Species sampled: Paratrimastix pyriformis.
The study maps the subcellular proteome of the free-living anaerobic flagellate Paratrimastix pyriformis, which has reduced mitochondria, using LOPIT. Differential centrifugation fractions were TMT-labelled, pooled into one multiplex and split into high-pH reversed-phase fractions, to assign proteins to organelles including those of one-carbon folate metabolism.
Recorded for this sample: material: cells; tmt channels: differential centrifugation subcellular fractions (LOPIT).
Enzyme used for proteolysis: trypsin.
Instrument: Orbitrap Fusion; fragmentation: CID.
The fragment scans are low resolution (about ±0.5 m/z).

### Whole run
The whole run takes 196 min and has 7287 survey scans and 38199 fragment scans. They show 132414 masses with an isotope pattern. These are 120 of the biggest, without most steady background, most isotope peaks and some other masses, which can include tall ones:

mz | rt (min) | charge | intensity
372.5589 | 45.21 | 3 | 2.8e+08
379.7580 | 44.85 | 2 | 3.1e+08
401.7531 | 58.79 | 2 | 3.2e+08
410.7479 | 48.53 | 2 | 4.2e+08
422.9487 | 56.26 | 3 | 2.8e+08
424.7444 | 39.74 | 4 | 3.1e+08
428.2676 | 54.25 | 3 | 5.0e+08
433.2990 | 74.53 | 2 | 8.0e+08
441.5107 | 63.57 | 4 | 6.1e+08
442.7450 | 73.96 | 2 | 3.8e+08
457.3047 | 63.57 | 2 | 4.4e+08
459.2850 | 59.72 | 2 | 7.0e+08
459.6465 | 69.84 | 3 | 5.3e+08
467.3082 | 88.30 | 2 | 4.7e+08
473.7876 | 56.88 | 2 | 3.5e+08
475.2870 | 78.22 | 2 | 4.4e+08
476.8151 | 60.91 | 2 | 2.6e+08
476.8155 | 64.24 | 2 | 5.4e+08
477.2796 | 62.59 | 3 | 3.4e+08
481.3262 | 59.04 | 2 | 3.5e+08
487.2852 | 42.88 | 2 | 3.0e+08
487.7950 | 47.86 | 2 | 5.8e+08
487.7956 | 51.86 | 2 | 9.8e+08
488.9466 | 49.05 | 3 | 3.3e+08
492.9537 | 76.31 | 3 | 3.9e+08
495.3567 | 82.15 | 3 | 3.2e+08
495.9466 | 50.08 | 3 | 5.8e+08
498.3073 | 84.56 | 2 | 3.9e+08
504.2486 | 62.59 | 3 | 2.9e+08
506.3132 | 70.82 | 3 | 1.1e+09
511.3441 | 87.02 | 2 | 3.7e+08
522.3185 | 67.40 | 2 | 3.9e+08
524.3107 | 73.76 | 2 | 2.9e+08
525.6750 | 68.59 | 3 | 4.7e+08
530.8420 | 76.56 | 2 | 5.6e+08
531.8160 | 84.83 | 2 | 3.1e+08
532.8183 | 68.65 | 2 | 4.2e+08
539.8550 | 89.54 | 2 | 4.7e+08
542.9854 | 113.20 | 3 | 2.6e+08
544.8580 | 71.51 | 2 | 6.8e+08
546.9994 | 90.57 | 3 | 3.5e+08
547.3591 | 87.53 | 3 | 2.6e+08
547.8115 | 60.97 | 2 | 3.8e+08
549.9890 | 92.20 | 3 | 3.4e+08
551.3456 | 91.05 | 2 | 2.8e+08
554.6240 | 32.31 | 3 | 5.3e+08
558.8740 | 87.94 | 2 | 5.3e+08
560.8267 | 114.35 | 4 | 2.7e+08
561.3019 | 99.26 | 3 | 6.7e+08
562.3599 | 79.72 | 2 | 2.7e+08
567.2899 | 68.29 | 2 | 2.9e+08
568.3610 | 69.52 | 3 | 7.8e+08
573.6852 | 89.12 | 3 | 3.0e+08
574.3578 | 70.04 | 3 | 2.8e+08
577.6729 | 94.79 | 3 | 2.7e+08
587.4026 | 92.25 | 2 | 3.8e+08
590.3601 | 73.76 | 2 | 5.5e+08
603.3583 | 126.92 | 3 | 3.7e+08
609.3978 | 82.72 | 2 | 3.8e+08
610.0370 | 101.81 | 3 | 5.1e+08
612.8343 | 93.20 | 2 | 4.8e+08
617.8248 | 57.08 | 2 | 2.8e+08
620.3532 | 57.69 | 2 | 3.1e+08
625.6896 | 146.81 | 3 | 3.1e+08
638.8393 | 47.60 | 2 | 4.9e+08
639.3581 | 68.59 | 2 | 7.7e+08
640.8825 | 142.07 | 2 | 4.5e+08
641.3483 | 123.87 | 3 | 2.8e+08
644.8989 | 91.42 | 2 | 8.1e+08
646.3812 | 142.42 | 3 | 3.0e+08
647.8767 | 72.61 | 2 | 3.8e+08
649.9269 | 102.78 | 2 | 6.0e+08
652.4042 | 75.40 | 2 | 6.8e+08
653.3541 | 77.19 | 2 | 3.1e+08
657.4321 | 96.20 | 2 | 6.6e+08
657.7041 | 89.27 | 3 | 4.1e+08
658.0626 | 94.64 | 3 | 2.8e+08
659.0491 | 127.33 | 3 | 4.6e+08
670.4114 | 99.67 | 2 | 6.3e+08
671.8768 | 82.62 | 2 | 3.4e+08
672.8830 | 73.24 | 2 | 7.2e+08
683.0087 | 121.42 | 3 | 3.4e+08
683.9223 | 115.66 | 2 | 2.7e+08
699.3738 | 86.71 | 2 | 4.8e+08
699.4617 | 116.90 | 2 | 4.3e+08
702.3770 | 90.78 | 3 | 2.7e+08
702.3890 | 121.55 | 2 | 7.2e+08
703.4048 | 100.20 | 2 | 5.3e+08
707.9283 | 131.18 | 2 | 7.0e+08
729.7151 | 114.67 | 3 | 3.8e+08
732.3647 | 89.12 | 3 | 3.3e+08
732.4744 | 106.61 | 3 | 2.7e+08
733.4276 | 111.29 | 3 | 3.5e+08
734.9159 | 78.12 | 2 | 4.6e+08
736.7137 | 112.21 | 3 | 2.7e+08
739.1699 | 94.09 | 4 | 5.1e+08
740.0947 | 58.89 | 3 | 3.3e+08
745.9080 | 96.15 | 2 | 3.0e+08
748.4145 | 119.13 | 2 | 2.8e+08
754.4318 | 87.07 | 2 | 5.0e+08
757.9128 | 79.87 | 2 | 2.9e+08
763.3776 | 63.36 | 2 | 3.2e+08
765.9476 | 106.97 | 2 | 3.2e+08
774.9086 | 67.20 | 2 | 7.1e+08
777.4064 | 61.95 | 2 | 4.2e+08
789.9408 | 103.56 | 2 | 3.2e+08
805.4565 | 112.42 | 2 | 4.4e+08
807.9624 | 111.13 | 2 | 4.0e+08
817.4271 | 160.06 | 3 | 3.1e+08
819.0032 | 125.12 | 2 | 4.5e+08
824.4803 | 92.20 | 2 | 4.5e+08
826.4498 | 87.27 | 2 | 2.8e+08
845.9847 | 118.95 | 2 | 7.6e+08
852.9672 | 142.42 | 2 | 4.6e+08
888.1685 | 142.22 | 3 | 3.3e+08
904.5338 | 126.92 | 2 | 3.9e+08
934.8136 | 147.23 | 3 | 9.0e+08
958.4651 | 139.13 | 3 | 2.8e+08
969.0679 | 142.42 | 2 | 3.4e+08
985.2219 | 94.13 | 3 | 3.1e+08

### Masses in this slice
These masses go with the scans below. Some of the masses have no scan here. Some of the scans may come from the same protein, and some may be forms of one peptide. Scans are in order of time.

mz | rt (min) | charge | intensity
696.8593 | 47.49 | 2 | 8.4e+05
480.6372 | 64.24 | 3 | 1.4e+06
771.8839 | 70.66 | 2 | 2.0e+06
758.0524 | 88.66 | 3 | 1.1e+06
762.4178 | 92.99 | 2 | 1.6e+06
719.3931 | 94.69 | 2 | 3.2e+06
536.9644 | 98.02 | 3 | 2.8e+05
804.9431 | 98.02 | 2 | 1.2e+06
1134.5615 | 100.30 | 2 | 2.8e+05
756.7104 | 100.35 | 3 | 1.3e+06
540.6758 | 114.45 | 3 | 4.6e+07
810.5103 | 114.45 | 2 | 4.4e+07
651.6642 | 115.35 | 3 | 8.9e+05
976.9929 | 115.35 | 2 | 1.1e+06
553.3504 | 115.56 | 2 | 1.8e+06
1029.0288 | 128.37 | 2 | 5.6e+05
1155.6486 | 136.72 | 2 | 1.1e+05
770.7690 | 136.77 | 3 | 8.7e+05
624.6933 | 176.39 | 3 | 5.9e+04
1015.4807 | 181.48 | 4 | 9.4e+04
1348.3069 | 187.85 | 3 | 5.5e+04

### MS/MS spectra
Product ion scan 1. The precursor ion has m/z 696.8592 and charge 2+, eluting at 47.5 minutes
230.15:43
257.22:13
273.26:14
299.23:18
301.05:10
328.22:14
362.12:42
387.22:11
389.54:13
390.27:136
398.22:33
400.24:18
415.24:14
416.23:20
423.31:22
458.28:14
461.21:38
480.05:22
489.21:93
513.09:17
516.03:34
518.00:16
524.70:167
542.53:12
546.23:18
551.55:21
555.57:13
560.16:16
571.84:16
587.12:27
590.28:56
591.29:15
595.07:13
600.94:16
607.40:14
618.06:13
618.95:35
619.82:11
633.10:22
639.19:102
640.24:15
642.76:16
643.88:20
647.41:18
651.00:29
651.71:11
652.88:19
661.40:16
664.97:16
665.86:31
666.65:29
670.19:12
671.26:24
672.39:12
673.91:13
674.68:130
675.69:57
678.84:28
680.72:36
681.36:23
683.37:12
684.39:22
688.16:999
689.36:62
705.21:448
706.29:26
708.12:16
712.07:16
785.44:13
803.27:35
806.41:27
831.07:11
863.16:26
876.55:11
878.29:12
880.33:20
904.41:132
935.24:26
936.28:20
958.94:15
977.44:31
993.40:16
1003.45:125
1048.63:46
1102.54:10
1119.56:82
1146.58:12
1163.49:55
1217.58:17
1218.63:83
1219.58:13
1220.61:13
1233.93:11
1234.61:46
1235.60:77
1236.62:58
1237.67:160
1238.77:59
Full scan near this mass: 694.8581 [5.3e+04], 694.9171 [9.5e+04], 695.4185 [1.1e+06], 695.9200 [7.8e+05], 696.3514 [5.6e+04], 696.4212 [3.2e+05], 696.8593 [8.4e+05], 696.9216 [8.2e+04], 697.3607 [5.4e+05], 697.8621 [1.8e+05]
Candidates, best first:
#1 (tmt)-C(cam)VTDTGNAAVR - very strong
Peak labels: 362.12 (a1), 390.27 (b1), 398.22 (y4-H2O), 416.23 (y4), 461.21 (a2), 489.21 (b2), 590.28 (b3), 591.29 (b3 M+1), 671.26 (y7-NH3), 672.39 (y7-NH3 M+1), 705.21 (b4), 706.29 (b4 M+1), 803.27 (y8), 806.41 (b5), 904.41 (y9), 977.44 (b7), 1003.45 (y10), 1048.63 (b8), 1119.56 (b9), 1218.63 (b10), 1219.58 (b10 M+1)

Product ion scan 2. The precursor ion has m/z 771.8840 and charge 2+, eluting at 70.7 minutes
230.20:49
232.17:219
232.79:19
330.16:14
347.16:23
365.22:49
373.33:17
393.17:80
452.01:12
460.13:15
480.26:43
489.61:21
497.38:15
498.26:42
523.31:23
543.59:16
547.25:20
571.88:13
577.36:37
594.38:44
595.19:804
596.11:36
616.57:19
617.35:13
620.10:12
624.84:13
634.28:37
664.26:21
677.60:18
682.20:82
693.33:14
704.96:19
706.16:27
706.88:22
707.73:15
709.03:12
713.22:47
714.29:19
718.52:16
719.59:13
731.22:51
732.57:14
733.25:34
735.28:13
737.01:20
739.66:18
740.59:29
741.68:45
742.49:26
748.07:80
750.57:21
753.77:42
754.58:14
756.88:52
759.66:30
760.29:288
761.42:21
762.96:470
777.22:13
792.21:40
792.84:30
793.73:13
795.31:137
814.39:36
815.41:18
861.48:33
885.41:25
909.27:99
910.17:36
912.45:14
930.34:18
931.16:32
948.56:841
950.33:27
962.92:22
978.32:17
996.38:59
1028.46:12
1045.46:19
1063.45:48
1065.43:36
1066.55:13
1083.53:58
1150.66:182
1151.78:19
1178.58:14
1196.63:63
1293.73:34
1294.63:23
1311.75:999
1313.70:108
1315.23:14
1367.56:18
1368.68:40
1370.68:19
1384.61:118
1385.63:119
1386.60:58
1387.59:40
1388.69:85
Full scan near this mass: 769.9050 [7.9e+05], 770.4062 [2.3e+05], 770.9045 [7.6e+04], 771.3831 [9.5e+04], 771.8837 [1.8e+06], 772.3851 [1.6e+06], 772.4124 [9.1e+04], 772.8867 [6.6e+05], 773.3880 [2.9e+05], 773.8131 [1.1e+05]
Candidates, best first:
#1 (tmt)-YSDSINSSLDGR - very strong
Peak labels: 232.17 (y2), 347.16 (y3), 365.22 (a1), 393.17 (b1), 480.26 (b2), 577.36 (b3-H2O), 595.19 (b3), 596.11 (b3 M+1), 634.28 (y6), 664.26 (b4-H2O), 682.20 (b4), 731.22 (y7-NH3), 748.07 (y7), 762.96 (precursor-H2O++), 795.31 (b5), 861.48 (y8), 909.27 (b6), 910.17 (b6 M+1), 948.56 (y9), 996.38 (b7), 1063.45 (y10), 1065.43 (b8-H2O), 1083.53 (b8), 1150.66 (y11), 1151.78 (y11 M+1), 1196.63 (b9), 1311.75 (b10), 1368.68 (b11)

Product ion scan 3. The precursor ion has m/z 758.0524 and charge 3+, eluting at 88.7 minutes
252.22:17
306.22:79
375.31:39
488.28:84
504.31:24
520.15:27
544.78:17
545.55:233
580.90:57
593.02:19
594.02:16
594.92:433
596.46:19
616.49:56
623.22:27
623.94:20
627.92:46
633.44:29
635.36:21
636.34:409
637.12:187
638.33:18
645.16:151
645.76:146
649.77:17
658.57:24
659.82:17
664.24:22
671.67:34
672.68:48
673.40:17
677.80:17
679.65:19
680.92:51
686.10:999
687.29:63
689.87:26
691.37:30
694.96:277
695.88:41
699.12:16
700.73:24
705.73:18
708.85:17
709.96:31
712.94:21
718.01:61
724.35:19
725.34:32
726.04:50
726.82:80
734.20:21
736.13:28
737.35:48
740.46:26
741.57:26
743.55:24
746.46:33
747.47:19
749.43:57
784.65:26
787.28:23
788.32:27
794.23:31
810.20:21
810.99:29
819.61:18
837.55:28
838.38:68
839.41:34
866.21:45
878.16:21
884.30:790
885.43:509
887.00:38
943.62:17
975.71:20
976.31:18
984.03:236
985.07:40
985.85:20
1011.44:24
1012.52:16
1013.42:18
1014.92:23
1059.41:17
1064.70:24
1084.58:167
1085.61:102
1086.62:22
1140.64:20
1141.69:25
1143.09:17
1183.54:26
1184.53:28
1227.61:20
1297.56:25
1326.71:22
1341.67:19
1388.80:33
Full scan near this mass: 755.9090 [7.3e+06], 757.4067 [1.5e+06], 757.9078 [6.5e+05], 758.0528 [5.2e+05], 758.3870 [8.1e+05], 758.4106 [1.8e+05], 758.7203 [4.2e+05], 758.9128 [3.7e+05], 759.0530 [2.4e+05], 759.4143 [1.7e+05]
Candidates, best first:
#1 (tmt)-TYC(cam)ALHNVTVPTPAPDMR - very strong
Peak labels: 306.22 (y2), 488.28 (b6++), 545.55 (b7++), 594.92 (b8++), 636.34 (b3-H2O or b9-H2O++), 645.16 (b9++), 686.10 (y6), 687.29 (y6 M+1), 694.96 (b10++), 718.01 (y13++), 725.34 (b4), 743.55 (b11++), 787.28 (y7), 838.38 (b5), 839.41 (b5 M+1), 878.16 (b14++), 884.30 (y8), 885.43 (y8 M+1), 984.03 (b16++), 1084.58 (y10), 1085.61 (y10 M+1), 1183.54 (y11), 1297.56 (y12), 1388.80 (b10)

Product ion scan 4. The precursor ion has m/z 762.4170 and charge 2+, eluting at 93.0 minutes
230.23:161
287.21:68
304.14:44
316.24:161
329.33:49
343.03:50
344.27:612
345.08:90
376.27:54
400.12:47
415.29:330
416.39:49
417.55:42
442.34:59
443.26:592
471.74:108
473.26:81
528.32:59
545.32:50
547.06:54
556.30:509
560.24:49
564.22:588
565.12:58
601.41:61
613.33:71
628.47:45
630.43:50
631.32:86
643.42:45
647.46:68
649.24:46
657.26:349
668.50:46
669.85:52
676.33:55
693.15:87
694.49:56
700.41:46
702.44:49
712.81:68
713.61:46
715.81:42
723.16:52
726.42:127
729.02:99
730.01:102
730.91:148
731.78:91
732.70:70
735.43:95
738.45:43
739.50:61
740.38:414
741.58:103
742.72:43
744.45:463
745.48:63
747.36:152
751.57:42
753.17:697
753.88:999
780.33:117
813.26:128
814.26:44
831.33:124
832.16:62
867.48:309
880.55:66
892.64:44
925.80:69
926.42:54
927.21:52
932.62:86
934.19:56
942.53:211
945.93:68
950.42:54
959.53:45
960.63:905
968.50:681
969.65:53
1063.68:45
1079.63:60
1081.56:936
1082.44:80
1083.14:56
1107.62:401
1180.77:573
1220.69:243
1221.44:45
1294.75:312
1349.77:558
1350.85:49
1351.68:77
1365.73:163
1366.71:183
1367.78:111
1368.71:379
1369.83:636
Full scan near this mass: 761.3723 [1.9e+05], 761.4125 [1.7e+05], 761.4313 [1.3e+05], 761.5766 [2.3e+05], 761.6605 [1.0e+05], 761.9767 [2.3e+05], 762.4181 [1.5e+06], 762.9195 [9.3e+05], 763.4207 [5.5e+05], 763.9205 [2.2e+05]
Candidates, best first:
#1 (tmt)-NVLTSSEFIER - very strong
Peak labels: 287.21 (y2-NH3), 304.14 (y2), 316.24 (a1), 344.27 (b1), 415.29 (a2), 443.26 (b2), 528.32 (a3), 556.30 (b3), 564.22 (y4), 565.12 (y4 M+1), 676.33 (y5-NH3), 726.42 (b5-H2O), 744.45 (b5), 745.48 (b5 M+1), 753.17 (precursor-H2O++), 780.33 (y6), 867.48 (y7), 942.53 (b7-H2O), 950.42 (y8-H2O), 960.63 (b7), 968.50 (y8), 969.65 (y8 M+1), 1079.63 (a8), 1081.56 (y9), 1082.44 (y9 M+1), 1107.62 (b8), 1180.77 (y10), 1220.69 (b9), 1349.77 (b10), 1350.85 (b10 M+1)

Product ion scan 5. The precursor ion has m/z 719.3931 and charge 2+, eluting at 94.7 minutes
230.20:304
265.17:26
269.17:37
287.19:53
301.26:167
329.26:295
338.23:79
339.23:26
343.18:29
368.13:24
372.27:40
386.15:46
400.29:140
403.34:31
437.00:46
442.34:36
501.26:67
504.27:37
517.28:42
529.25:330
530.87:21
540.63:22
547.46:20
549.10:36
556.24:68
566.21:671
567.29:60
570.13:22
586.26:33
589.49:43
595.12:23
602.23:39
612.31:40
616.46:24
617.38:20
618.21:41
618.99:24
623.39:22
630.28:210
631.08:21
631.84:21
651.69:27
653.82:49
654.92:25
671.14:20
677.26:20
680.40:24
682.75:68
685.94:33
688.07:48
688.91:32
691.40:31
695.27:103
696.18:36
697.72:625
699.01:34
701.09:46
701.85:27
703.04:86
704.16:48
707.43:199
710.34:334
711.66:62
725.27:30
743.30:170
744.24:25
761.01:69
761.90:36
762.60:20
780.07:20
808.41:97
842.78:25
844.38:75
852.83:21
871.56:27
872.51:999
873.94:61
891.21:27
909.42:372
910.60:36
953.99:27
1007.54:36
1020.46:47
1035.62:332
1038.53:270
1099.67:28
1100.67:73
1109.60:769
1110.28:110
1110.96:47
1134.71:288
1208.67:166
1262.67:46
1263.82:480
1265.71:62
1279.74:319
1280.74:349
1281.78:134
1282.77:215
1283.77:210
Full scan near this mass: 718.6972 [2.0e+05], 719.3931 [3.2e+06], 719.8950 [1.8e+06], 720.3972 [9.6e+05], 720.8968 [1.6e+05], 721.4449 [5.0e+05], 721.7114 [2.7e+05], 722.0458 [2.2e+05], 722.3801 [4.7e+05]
Candidates, best first:
#1 (tmt)-VAETLEYVER - very strong
Peak labels: 287.19 (y2-NH3), 301.26 (a1), 329.26 (b1), 372.27 (a2), 400.29 (b2), 403.34 (y3), 501.26 (a3), 529.25 (b3), 566.21 (y4), 567.29 (y4 M+1), 612.31 (b4-H2O), 630.28 (b4), 677.26 (y5-H2O), 695.27 (y5), 696.18 (y5 M+1), 710.34 (precursor-H2O++), 743.30 (b5), 744.24 (b5 M+1), 808.41 (y6), 872.51 (b6), 909.42 (y7), 910.60 (y7 M+1), 1020.46 (y8-H2O), 1035.62 (b7), 1038.53 (y8), 1109.60 (y9), 1134.71 (b8), 1263.82 (b9)

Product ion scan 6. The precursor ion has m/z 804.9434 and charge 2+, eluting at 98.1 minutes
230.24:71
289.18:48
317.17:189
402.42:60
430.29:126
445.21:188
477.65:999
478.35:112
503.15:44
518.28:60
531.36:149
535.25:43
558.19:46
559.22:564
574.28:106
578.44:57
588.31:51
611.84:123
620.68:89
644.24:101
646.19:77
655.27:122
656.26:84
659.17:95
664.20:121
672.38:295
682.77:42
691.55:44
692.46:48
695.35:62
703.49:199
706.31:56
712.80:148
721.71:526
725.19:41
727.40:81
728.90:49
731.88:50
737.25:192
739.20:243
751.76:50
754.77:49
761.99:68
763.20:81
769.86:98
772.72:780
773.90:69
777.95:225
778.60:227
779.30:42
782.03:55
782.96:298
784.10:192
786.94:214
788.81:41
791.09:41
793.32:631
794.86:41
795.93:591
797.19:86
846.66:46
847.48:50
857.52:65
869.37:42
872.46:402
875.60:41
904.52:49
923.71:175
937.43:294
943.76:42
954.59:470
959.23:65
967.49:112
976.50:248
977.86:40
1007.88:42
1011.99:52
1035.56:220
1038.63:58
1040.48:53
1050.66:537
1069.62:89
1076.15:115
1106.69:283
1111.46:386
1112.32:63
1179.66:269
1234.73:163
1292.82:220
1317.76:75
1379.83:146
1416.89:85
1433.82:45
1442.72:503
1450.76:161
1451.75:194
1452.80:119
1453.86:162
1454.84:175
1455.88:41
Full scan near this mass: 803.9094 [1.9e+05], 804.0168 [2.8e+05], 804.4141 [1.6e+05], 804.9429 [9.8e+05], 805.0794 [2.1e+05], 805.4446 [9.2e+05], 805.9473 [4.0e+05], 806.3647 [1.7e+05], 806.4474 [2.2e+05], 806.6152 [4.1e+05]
Candidates, best first:
#1 (tmt)-SIELEAYAQTVR - very strong
Peak labels: 289.18 (a1), 317.17 (b1), 402.42 (a2), 430.29 (b2), 503.15 (y4), 531.36 (a3), 559.22 (b3), 574.28 (y5), 672.38 (b4), 737.25 (y6), 795.93 (precursor-H2O++), 872.46 (b6), 937.43 (y8), 1035.56 (b7), 1050.66 (y9), 1106.69 (b8), 1179.66 (y10), 1234.73 (b9), 1292.82 (y11), 1317.76 (b10-H2O), 1416.89 (b11-H2O)

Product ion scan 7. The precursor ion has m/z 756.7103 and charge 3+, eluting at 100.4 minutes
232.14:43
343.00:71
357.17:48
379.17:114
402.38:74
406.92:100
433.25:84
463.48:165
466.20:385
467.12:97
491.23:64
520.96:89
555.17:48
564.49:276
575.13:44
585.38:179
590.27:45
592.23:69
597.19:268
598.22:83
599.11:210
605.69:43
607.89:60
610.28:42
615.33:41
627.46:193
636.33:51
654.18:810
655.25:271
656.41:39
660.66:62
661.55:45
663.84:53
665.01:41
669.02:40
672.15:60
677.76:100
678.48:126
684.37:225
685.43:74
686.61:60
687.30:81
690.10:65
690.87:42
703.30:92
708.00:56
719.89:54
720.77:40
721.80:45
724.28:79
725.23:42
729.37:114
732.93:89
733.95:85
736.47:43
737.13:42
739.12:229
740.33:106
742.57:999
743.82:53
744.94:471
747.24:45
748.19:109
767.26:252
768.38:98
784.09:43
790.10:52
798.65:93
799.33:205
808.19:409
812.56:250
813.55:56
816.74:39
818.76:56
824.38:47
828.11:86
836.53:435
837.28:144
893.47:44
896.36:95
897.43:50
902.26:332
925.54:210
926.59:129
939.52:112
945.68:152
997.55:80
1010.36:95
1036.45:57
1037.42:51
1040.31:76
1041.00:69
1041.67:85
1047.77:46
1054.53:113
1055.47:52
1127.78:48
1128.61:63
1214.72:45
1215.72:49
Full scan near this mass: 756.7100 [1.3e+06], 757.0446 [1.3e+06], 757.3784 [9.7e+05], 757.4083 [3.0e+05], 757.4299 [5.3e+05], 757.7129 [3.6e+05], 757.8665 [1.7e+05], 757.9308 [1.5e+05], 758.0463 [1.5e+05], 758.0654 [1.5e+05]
Candidates, best first:
#1 (tmt)-GLGQVQLDSSGTEIGMSM(ox)GR - very strong
Peak labels: 232.14 (y2), 379.17 (y3), 406.92 (b6++), 466.20 (y4), 467.12 (y4 M+1), 520.96 (b8++), 564.49 (b9++), 585.38 (b4), 597.19 (y5), 598.22 (y5 M+1), 607.89 (b10++), 627.46 (b11-H2O++), 654.18 (y6), 655.25 (y6 M+1), 684.37 (b5), 685.43 (b5 M+1), 687.30 (b12++), 742.57 (b13-H2O++), 767.26 (y7), 768.38 (y7 M+1), 808.19 (b14++), 812.56 (b6), 813.55 (b6 M+1), 836.53 (b15++), 896.36 (y8), 902.26 (b16++), 925.54 (b7), 926.59 (b7 M+1), 945.68 (b17++), 997.55 (y9), 1036.45 (y10-H2O), 1054.53 (y10), 1055.47 (y10 M+1), 1214.72 (b10)

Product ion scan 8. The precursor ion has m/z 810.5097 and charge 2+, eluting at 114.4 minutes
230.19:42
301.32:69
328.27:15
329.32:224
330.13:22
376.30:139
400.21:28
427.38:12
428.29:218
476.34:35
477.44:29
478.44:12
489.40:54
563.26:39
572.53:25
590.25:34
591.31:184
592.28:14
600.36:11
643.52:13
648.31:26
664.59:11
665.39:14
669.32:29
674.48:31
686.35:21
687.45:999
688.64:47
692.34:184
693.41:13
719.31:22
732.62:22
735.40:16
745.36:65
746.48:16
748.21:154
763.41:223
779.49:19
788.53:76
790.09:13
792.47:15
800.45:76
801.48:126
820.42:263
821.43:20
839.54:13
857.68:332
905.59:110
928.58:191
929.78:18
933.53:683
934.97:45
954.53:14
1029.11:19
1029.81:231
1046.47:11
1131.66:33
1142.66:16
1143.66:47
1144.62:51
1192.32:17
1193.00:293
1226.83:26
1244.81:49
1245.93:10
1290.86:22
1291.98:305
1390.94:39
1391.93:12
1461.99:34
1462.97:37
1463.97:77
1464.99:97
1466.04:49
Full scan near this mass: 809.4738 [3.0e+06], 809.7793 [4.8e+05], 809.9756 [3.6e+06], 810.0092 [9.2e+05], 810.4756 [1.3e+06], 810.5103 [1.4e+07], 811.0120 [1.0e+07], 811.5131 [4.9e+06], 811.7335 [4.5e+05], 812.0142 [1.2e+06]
Candidates, best first:
#1 (tmt)-VVYTAGLPTLK(tmt) - very strong
Peak labels: 301.32 (a1), 329.32 (b1), 376.30 (y1), 400.21 (a2), 428.29 (b2), 489.40 (y2), 563.26 (a3), 572.53 (y3-H2O), 590.25 (y3), 591.31 (b3), 592.28 (b3 M+1), 674.48 (b4-H2O), 687.45 (y4), 688.64 (y4 M+1), 692.34 (b4), 693.41 (b4 M+1), 745.36 (b5-H2O), 746.48 (b5-H2O M+1), 763.41 (b5), 800.45 (y5), 801.48 (precursor-H2O++), 820.42 (b6), 821.43 (b6 M+1), 839.54 (y6-H2O), 857.68 (y6), 905.59 (a7), 928.58 (y7), 933.53 (b7), 1029.81 (y8), 1131.66 (b9), 1226.83 (b10-H2O), 1244.81 (b10), 1245.93 (b10 M+1), 1291.98 (y10)

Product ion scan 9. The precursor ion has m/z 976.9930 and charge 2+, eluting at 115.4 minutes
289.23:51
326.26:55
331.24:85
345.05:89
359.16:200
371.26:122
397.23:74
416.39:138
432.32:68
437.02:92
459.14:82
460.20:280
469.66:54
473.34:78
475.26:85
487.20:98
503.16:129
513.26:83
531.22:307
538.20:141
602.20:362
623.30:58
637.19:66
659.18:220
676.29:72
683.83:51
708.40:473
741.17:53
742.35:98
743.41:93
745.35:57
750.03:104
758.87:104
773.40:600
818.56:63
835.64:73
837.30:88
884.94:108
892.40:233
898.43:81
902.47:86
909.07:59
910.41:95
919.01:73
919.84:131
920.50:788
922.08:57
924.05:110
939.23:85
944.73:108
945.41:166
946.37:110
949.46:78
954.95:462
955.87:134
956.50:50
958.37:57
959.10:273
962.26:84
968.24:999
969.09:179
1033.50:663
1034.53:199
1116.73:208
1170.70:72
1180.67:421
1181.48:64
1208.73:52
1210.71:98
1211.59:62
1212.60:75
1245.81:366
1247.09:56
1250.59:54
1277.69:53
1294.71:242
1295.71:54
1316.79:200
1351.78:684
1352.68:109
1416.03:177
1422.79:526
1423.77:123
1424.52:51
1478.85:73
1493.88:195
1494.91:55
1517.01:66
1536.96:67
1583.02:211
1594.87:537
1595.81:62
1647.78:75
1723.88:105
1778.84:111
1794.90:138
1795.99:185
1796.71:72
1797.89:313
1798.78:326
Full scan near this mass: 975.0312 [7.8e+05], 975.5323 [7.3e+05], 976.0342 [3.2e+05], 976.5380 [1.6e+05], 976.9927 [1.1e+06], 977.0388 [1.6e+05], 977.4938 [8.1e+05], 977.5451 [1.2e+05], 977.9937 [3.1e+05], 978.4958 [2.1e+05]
Candidates, best first:
#1 (tmt)-ETAAGNFPVEAVTMMR - very strong
Peak labels: 289.23 (y2-NH3), 331.24 (a1), 359.16 (b1), 432.32 (a2), 437.02 (y3), 460.20 (b2), 503.16 (a3), 513.26 (b3-H2O), 531.22 (b3), 538.20 (y4), 602.20 (b4), 637.19 (y5), 659.18 (b5), 676.29 (y12++), 708.40 (y6), 745.35 (a6), 773.40 (b6), 837.30 (y7), 892.40 (a7), 902.47 (b7-H2O), 920.50 (b7), 968.24 (precursor-H2O++), 1033.50 (y9), 1034.53 (y9 M+1), 1116.73 (b9), 1180.67 (y10), 1181.48 (y10 M+1), 1245.81 (b10), 1277.69 (y11-NH3), 1294.71 (y11), 1295.71 (y11 M+1), 1316.79 (b11), 1351.78 (y12), 1352.68 (y12 M+1), 1416.03 (b12), 1422.79 (y13), 1423.77 (y13 M+1), 1493.88 (y14), 1494.91 (y14 M+1), 1517.01 (b13), 1594.87 (y15), 1595.81 (y15 M+1), 1647.78 (b14), 1778.84 (b15)

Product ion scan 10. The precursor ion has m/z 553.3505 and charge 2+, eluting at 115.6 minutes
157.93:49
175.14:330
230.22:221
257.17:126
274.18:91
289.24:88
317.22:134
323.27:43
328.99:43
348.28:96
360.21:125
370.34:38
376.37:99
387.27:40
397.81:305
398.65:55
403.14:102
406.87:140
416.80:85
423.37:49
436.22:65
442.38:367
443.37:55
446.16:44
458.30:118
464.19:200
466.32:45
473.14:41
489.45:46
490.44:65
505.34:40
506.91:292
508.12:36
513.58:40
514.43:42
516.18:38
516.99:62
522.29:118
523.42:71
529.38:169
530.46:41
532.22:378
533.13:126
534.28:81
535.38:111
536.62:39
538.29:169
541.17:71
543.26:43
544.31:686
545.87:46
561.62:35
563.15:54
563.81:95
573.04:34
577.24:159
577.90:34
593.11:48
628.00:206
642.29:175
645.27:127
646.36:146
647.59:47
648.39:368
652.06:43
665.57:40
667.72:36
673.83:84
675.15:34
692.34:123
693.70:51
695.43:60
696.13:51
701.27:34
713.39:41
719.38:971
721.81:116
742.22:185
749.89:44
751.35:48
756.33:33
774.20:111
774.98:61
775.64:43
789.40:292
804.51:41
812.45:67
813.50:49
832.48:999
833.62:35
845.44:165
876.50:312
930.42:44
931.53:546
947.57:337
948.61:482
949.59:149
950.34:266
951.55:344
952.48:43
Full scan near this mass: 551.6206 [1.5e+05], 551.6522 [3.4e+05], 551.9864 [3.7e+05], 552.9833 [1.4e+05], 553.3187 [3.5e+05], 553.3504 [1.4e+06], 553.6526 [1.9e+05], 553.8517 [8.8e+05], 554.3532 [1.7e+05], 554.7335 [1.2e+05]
Candidates, best first:
#1 (tmt)-SFLAALVR - very strong
Peak labels: 175.14 (y1), 274.18 (y2), 289.24 (a1), 317.22 (b1), 387.27 (y3), 436.22 (a2), 446.16 (b2-H2O), 458.30 (y4), 464.19 (b2), 529.38 (y5), 530.46 (y5 M+1), 544.31 (precursor-H2O++), 577.24 (b3), 642.29 (y6), 648.39 (b4), 701.27 (b5-H2O), 719.38 (b5), 789.40 (y7), 804.51 (a6), 832.48 (b6), 833.62 (b6 M+1), 931.53 (b7)

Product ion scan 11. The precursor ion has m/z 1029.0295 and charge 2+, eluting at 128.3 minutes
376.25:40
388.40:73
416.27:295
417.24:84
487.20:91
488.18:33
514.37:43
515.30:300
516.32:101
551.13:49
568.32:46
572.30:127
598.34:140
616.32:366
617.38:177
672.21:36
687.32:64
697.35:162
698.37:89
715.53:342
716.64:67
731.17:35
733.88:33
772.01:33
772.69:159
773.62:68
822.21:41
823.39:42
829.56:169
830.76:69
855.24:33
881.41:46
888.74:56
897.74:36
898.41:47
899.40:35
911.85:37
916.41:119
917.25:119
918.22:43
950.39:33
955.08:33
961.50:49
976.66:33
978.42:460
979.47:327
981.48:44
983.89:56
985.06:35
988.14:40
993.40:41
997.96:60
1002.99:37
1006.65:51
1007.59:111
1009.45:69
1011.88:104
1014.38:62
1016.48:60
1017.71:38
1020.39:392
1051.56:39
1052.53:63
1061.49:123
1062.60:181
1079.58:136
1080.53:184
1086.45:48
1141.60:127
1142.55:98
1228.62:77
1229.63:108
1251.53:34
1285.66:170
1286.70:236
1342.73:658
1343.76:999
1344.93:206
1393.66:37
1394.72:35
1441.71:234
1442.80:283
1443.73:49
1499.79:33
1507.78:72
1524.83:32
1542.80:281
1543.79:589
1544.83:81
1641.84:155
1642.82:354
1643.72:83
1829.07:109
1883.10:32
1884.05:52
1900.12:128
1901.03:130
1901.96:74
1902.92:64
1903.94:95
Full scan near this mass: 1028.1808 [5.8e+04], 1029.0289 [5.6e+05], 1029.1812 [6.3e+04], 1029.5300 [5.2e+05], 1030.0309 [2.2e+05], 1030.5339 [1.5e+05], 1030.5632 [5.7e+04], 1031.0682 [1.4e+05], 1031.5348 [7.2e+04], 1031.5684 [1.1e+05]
Candidates, best first:
#1 (tmt)-WVTVGGSYPGC(cam)LSAFAR - very strong
Peak labels: 376.25 (y3-NH3), 388.40 (a1), 416.27 (b1), 417.24 (b1 M+1), 515.30 (b2), 516.32 (b2 M+1), 598.34 (b3-H2O), 616.32 (b3), 617.38 (b3 M+1), 715.53 (b4), 716.64 (b4 M+1), 772.01 (y15++), 772.69 (b5), 773.62 (b5 M+1), 829.56 (b6), 881.41 (y8), 916.41 (b7), 961.50 (y9-NH3), 978.42 (y9), 979.47 (y9 M+1), 1020.39 (precursor-H2O++), 1079.58 (b8), 1141.60 (y10), 1142.55 (y10 M+1), 1228.62 (y11), 1285.66 (y12), 1342.73 (y13), 1393.66 (b11), 1394.72 (b11 M+1), 1441.71 (y14), 1524.83 (y15-H2O), 1542.80 (y15), 1641.84 (y16), 1883.10 (b16)

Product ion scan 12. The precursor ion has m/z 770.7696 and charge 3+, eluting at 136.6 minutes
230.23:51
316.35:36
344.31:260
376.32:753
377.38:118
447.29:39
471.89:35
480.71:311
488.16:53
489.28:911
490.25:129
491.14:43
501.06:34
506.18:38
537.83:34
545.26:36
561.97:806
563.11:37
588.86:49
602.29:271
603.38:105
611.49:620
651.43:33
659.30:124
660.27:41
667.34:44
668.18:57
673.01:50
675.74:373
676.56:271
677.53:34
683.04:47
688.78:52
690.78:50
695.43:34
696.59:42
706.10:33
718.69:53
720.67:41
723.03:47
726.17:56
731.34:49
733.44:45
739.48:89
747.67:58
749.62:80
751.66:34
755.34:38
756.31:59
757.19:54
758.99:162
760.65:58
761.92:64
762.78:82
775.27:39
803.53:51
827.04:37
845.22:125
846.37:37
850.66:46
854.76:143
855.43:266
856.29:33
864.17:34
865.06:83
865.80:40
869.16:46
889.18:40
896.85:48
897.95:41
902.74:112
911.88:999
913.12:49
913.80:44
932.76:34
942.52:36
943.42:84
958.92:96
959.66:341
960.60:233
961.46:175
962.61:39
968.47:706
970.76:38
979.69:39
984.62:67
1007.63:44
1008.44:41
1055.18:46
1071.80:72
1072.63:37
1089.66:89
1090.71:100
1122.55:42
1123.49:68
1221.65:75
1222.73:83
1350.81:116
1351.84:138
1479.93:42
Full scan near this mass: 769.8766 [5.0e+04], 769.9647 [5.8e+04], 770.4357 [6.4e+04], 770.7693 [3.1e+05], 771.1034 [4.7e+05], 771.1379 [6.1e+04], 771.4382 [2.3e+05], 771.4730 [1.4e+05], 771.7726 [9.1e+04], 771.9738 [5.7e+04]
Candidates, best first:
#1 (tmt)-NPPPPINYVEWN(deam)GLIK(tmt) - strong
Peak labels: 344.31 (b1), 376.32 (y1), 377.38 (y1 M+1), 480.71 (y6++ or b7++), 489.28 (y2), 490.25 (y2 M+1), 561.97 (b8++), 602.29 (y3 or b9-H2O++), 611.49 (b9++), 659.30 (y4), 660.27 (y4 M+1), 675.74 (b10++), 733.44 (y10++), 854.76 (b13++), 902.74 (b14-H2O++), 911.88 (b14++), 958.92 (b15-H2O++), 959.66 (b7), 968.47 (b15++), 1089.66 (y7), 1122.55 (b8), 1221.65 (b9), 1350.81 (b10), 1351.84 (y9)

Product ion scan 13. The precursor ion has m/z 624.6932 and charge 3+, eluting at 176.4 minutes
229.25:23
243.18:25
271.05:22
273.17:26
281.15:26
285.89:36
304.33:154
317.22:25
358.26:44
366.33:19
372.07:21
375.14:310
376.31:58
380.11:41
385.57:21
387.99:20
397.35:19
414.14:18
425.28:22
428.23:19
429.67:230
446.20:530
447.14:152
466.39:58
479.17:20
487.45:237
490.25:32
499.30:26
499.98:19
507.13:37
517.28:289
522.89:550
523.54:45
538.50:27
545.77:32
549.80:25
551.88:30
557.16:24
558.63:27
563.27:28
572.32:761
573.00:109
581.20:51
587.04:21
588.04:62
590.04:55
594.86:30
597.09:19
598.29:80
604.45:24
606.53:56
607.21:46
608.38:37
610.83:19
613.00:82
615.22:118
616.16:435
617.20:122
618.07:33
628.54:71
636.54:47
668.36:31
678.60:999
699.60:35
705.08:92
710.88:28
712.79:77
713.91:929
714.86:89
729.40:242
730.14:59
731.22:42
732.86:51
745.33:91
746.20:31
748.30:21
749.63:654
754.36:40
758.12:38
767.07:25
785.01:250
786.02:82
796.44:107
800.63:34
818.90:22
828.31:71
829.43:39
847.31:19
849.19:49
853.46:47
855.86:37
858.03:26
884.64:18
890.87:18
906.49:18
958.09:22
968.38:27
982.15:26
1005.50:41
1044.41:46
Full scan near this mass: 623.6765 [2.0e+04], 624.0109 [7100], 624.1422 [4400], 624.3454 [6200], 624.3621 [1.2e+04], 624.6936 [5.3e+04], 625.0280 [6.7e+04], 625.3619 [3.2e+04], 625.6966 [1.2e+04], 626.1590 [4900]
Candidates, best first:
#1 (tmt)-SIESVLDAVLVAAAER - very strong
Peak labels: 317.22 (b1), 375.14 (y3), 376.31 (y3 M+1), 446.20 (y4), 447.14 (y4 M+1), 487.45 (b7++), 517.28 (y5), 522.89 (b8++), 572.32 (b9++), 598.29 (y6-H2O), 616.16 (y6), 617.20 (y6 M+1), 678.60 (b11++), 705.08 (b12-H2O++), 713.91 (b12++), 729.40 (y7), 745.33 (b5), 746.20 (b5 M+1), 749.63 (b13++), 785.01 (b14++)

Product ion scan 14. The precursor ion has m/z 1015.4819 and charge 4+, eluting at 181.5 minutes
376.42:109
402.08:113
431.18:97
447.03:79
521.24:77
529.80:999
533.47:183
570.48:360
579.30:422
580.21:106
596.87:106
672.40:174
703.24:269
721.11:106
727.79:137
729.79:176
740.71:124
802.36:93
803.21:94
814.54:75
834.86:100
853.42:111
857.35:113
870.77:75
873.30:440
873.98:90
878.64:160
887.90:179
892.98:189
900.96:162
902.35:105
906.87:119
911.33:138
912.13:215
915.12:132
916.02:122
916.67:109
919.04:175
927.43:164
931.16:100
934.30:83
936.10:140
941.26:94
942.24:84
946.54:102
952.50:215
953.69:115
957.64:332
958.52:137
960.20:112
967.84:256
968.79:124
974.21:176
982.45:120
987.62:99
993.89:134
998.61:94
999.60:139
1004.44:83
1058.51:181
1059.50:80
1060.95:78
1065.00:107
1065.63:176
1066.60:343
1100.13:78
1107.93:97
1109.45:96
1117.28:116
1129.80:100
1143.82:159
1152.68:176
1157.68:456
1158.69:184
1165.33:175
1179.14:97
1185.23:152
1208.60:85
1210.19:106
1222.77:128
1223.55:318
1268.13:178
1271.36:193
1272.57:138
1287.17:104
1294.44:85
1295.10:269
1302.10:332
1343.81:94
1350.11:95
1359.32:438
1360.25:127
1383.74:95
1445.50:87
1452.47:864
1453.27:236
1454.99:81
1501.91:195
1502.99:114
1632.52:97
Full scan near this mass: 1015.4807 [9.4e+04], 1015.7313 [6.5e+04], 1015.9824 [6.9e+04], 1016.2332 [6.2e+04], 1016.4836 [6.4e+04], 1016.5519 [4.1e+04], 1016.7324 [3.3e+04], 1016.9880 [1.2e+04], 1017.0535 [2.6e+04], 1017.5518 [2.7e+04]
Candidates, best first:
#1 (tmt)-AEASDVANAVWDGTDAVMLSAETAAGNFPVEAVTM(ox)M(ox)R - strong
Peak labels: 529.80 (b9++), 533.47 (y9++), 579.30 (b10++), 703.24 (b5), 802.36 (b6), 873.30 (b7), 957.64 (y18++), 987.62 (b8), 1058.51 (b9), 1059.50 (b9 M+1), 1065.63 (y9), 1117.28 (b20++), 1152.68 (b21++), 1157.68 (b10), 1158.69 (b10 M+1), 1343.81 (b11), 1383.74 (y12)

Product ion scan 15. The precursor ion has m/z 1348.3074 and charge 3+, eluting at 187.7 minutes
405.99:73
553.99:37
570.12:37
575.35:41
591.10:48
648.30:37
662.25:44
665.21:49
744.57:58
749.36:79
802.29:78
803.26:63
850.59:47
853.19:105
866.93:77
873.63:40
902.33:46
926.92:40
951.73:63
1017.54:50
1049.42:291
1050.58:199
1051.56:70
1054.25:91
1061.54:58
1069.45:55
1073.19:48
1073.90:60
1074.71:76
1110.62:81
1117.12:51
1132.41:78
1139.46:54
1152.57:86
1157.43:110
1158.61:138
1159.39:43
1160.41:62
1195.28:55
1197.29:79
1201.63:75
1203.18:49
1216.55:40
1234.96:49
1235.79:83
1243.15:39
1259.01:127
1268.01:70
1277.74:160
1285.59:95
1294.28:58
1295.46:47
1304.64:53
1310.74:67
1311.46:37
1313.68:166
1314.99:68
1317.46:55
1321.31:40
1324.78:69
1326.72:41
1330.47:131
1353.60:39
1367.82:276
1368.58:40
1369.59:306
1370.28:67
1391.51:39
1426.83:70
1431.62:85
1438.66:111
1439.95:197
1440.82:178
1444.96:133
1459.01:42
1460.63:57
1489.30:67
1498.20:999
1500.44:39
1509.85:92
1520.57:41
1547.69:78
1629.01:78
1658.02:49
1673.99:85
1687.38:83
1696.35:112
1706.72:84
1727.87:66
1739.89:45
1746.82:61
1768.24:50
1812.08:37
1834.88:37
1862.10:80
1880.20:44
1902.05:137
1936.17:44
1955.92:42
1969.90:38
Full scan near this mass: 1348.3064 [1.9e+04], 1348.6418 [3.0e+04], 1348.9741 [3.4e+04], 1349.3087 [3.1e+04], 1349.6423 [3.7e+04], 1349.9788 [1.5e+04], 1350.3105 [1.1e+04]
Candidates, best first:
#1 (tmt)-AEASDVANAVWDGTDAVMLSAETAAGNFPVEAVTM(ox)MR - weak
#2 (tmt)-AEASDVANAVWDGTDAVMLSAETAAGNFPVEAVTMM(ox)R - weak
Peak labels (top candidate): 802.29 (b6), 853.19 (y7), 873.63 (b7), 1049.42 (y9), 1050.58 (y9 M+1), 1117.12 (b20++), 1152.57 (b21++), 1157.43 (b10), 1259.01 (b23-H2O++ or b23-NH3++), 1310.74 (y11), 1326.72 (b11-NH3), 1438.66 (y13), 1498.20 (b28++), 1509.85 (y14), 1739.89 (y16), 1902.05 (b17)

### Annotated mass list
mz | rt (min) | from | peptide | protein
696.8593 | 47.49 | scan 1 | (tmt)-C(cam)VTDTGNAAVR | Pyruvate kinase (A0ABQ8UQ29)
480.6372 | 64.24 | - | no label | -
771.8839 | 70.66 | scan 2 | (tmt)-YSDSINSSLDGR | Vps51 (A0ABQ8UI03)
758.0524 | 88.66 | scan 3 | (tmt)-TYC(cam)ALHNVTVPTPAPDMR | rRNA adenine N(6)-methyltransferase (A0ABQ8UT21)
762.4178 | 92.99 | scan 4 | (tmt)-NVLTSSEFIER | rRNA adenine N(6)-methyltransferase (A0ABQ8UT21)
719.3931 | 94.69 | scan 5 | (tmt)-VAETLEYVER | Vps51 (A0ABQ8UI03)
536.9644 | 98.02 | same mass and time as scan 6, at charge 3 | (tmt)-SIELEAYAQTVR | Vps51 (A0ABQ8UI03)
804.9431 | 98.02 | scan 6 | (tmt)-SIELEAYAQTVR | Vps51 (A0ABQ8UI03)
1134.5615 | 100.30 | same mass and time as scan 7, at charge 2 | (tmt)-GLGQVQLDSSGTEIGMSM(ox)GR | Pyruvate kinase (A0ABQ8UQ29)
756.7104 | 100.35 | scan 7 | (tmt)-GLGQVQLDSSGTEIGMSM(ox)GR | Pyruvate kinase (A0ABQ8UQ29)
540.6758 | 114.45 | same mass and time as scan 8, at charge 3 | (tmt)-VVYTAGLPTLK(tmt) | Pyruvate kinase (A0ABQ8UQ29)
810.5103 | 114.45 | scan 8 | (tmt)-VVYTAGLPTLK(tmt) | Pyruvate kinase (A0ABQ8UQ29)
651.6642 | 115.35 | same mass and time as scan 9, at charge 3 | (tmt)-ETAAGNFPVEAVTMMR | Pyruvate kinase (A0ABQ8UQ29)
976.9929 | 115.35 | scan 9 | (tmt)-ETAAGNFPVEAVTMMR | Pyruvate kinase (A0ABQ8UQ29)
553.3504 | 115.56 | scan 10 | (tmt)-SFLAALVR | Vps51 (A0ABQ8UI03)
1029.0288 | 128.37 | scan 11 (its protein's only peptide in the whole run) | (tmt)-WVTVGGSYPGC(cam)LSAFAR | Thymus-specific serine protease (A0ABQ8UP29) (rests on one peptide)
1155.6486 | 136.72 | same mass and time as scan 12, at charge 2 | (tmt)-NPPPPINYVEWN(deam)GLIK(tmt) | rRNA adenine N(6)-methyltransferase (A0ABQ8UT21)
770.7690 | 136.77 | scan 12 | (tmt)-NPPPPINYVEWN(deam)GLIK(tmt) | rRNA adenine N(6)-methyltransferase (A0ABQ8UT21)
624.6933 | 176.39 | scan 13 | (tmt)-SIESVLDAVLVAAAER | Vps51 (A0ABQ8UI03)
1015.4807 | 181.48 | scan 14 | (tmt)-AEASDVANAVWDGTDAVMLSAETAAGNFPVEAVTM(ox)M(ox)R | Pyruvate kinase (A0ABQ8UQ29)
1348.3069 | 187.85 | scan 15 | (tmt)-AEASDVANAVWDGTDAVMLSAETAAGNFPVEAVTM(ox)MR (site uncertain) | Pyruvate kinase (A0ABQ8UQ29)

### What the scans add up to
- Scans 1, 7, 8, 9, 14 and 15: 5 peptides of Pyruvate kinase (PAPYR_3216, A0ABQ8UQ29). These scans cover residues 299-335, 359-378, 394-404 and 467-477 of its 642 residues.
- Scans 2, 5, 6, 10 and 13: 5 peptides of Vps51 (PAPYR_5388, A0ABQ8UI03). These scans cover residues 121-132, 162-173, 372-379, 464-473 and 1031-1046 of its 1069 residues.
- Scans 3, 4 and 12: 3 peptides of rRNA adenine N(6)-methyltransferase (PAPYR_1682, A0ABQ8UT21). These scans cover residues 202-217, 246-263 and 268-278 of its 303 residues.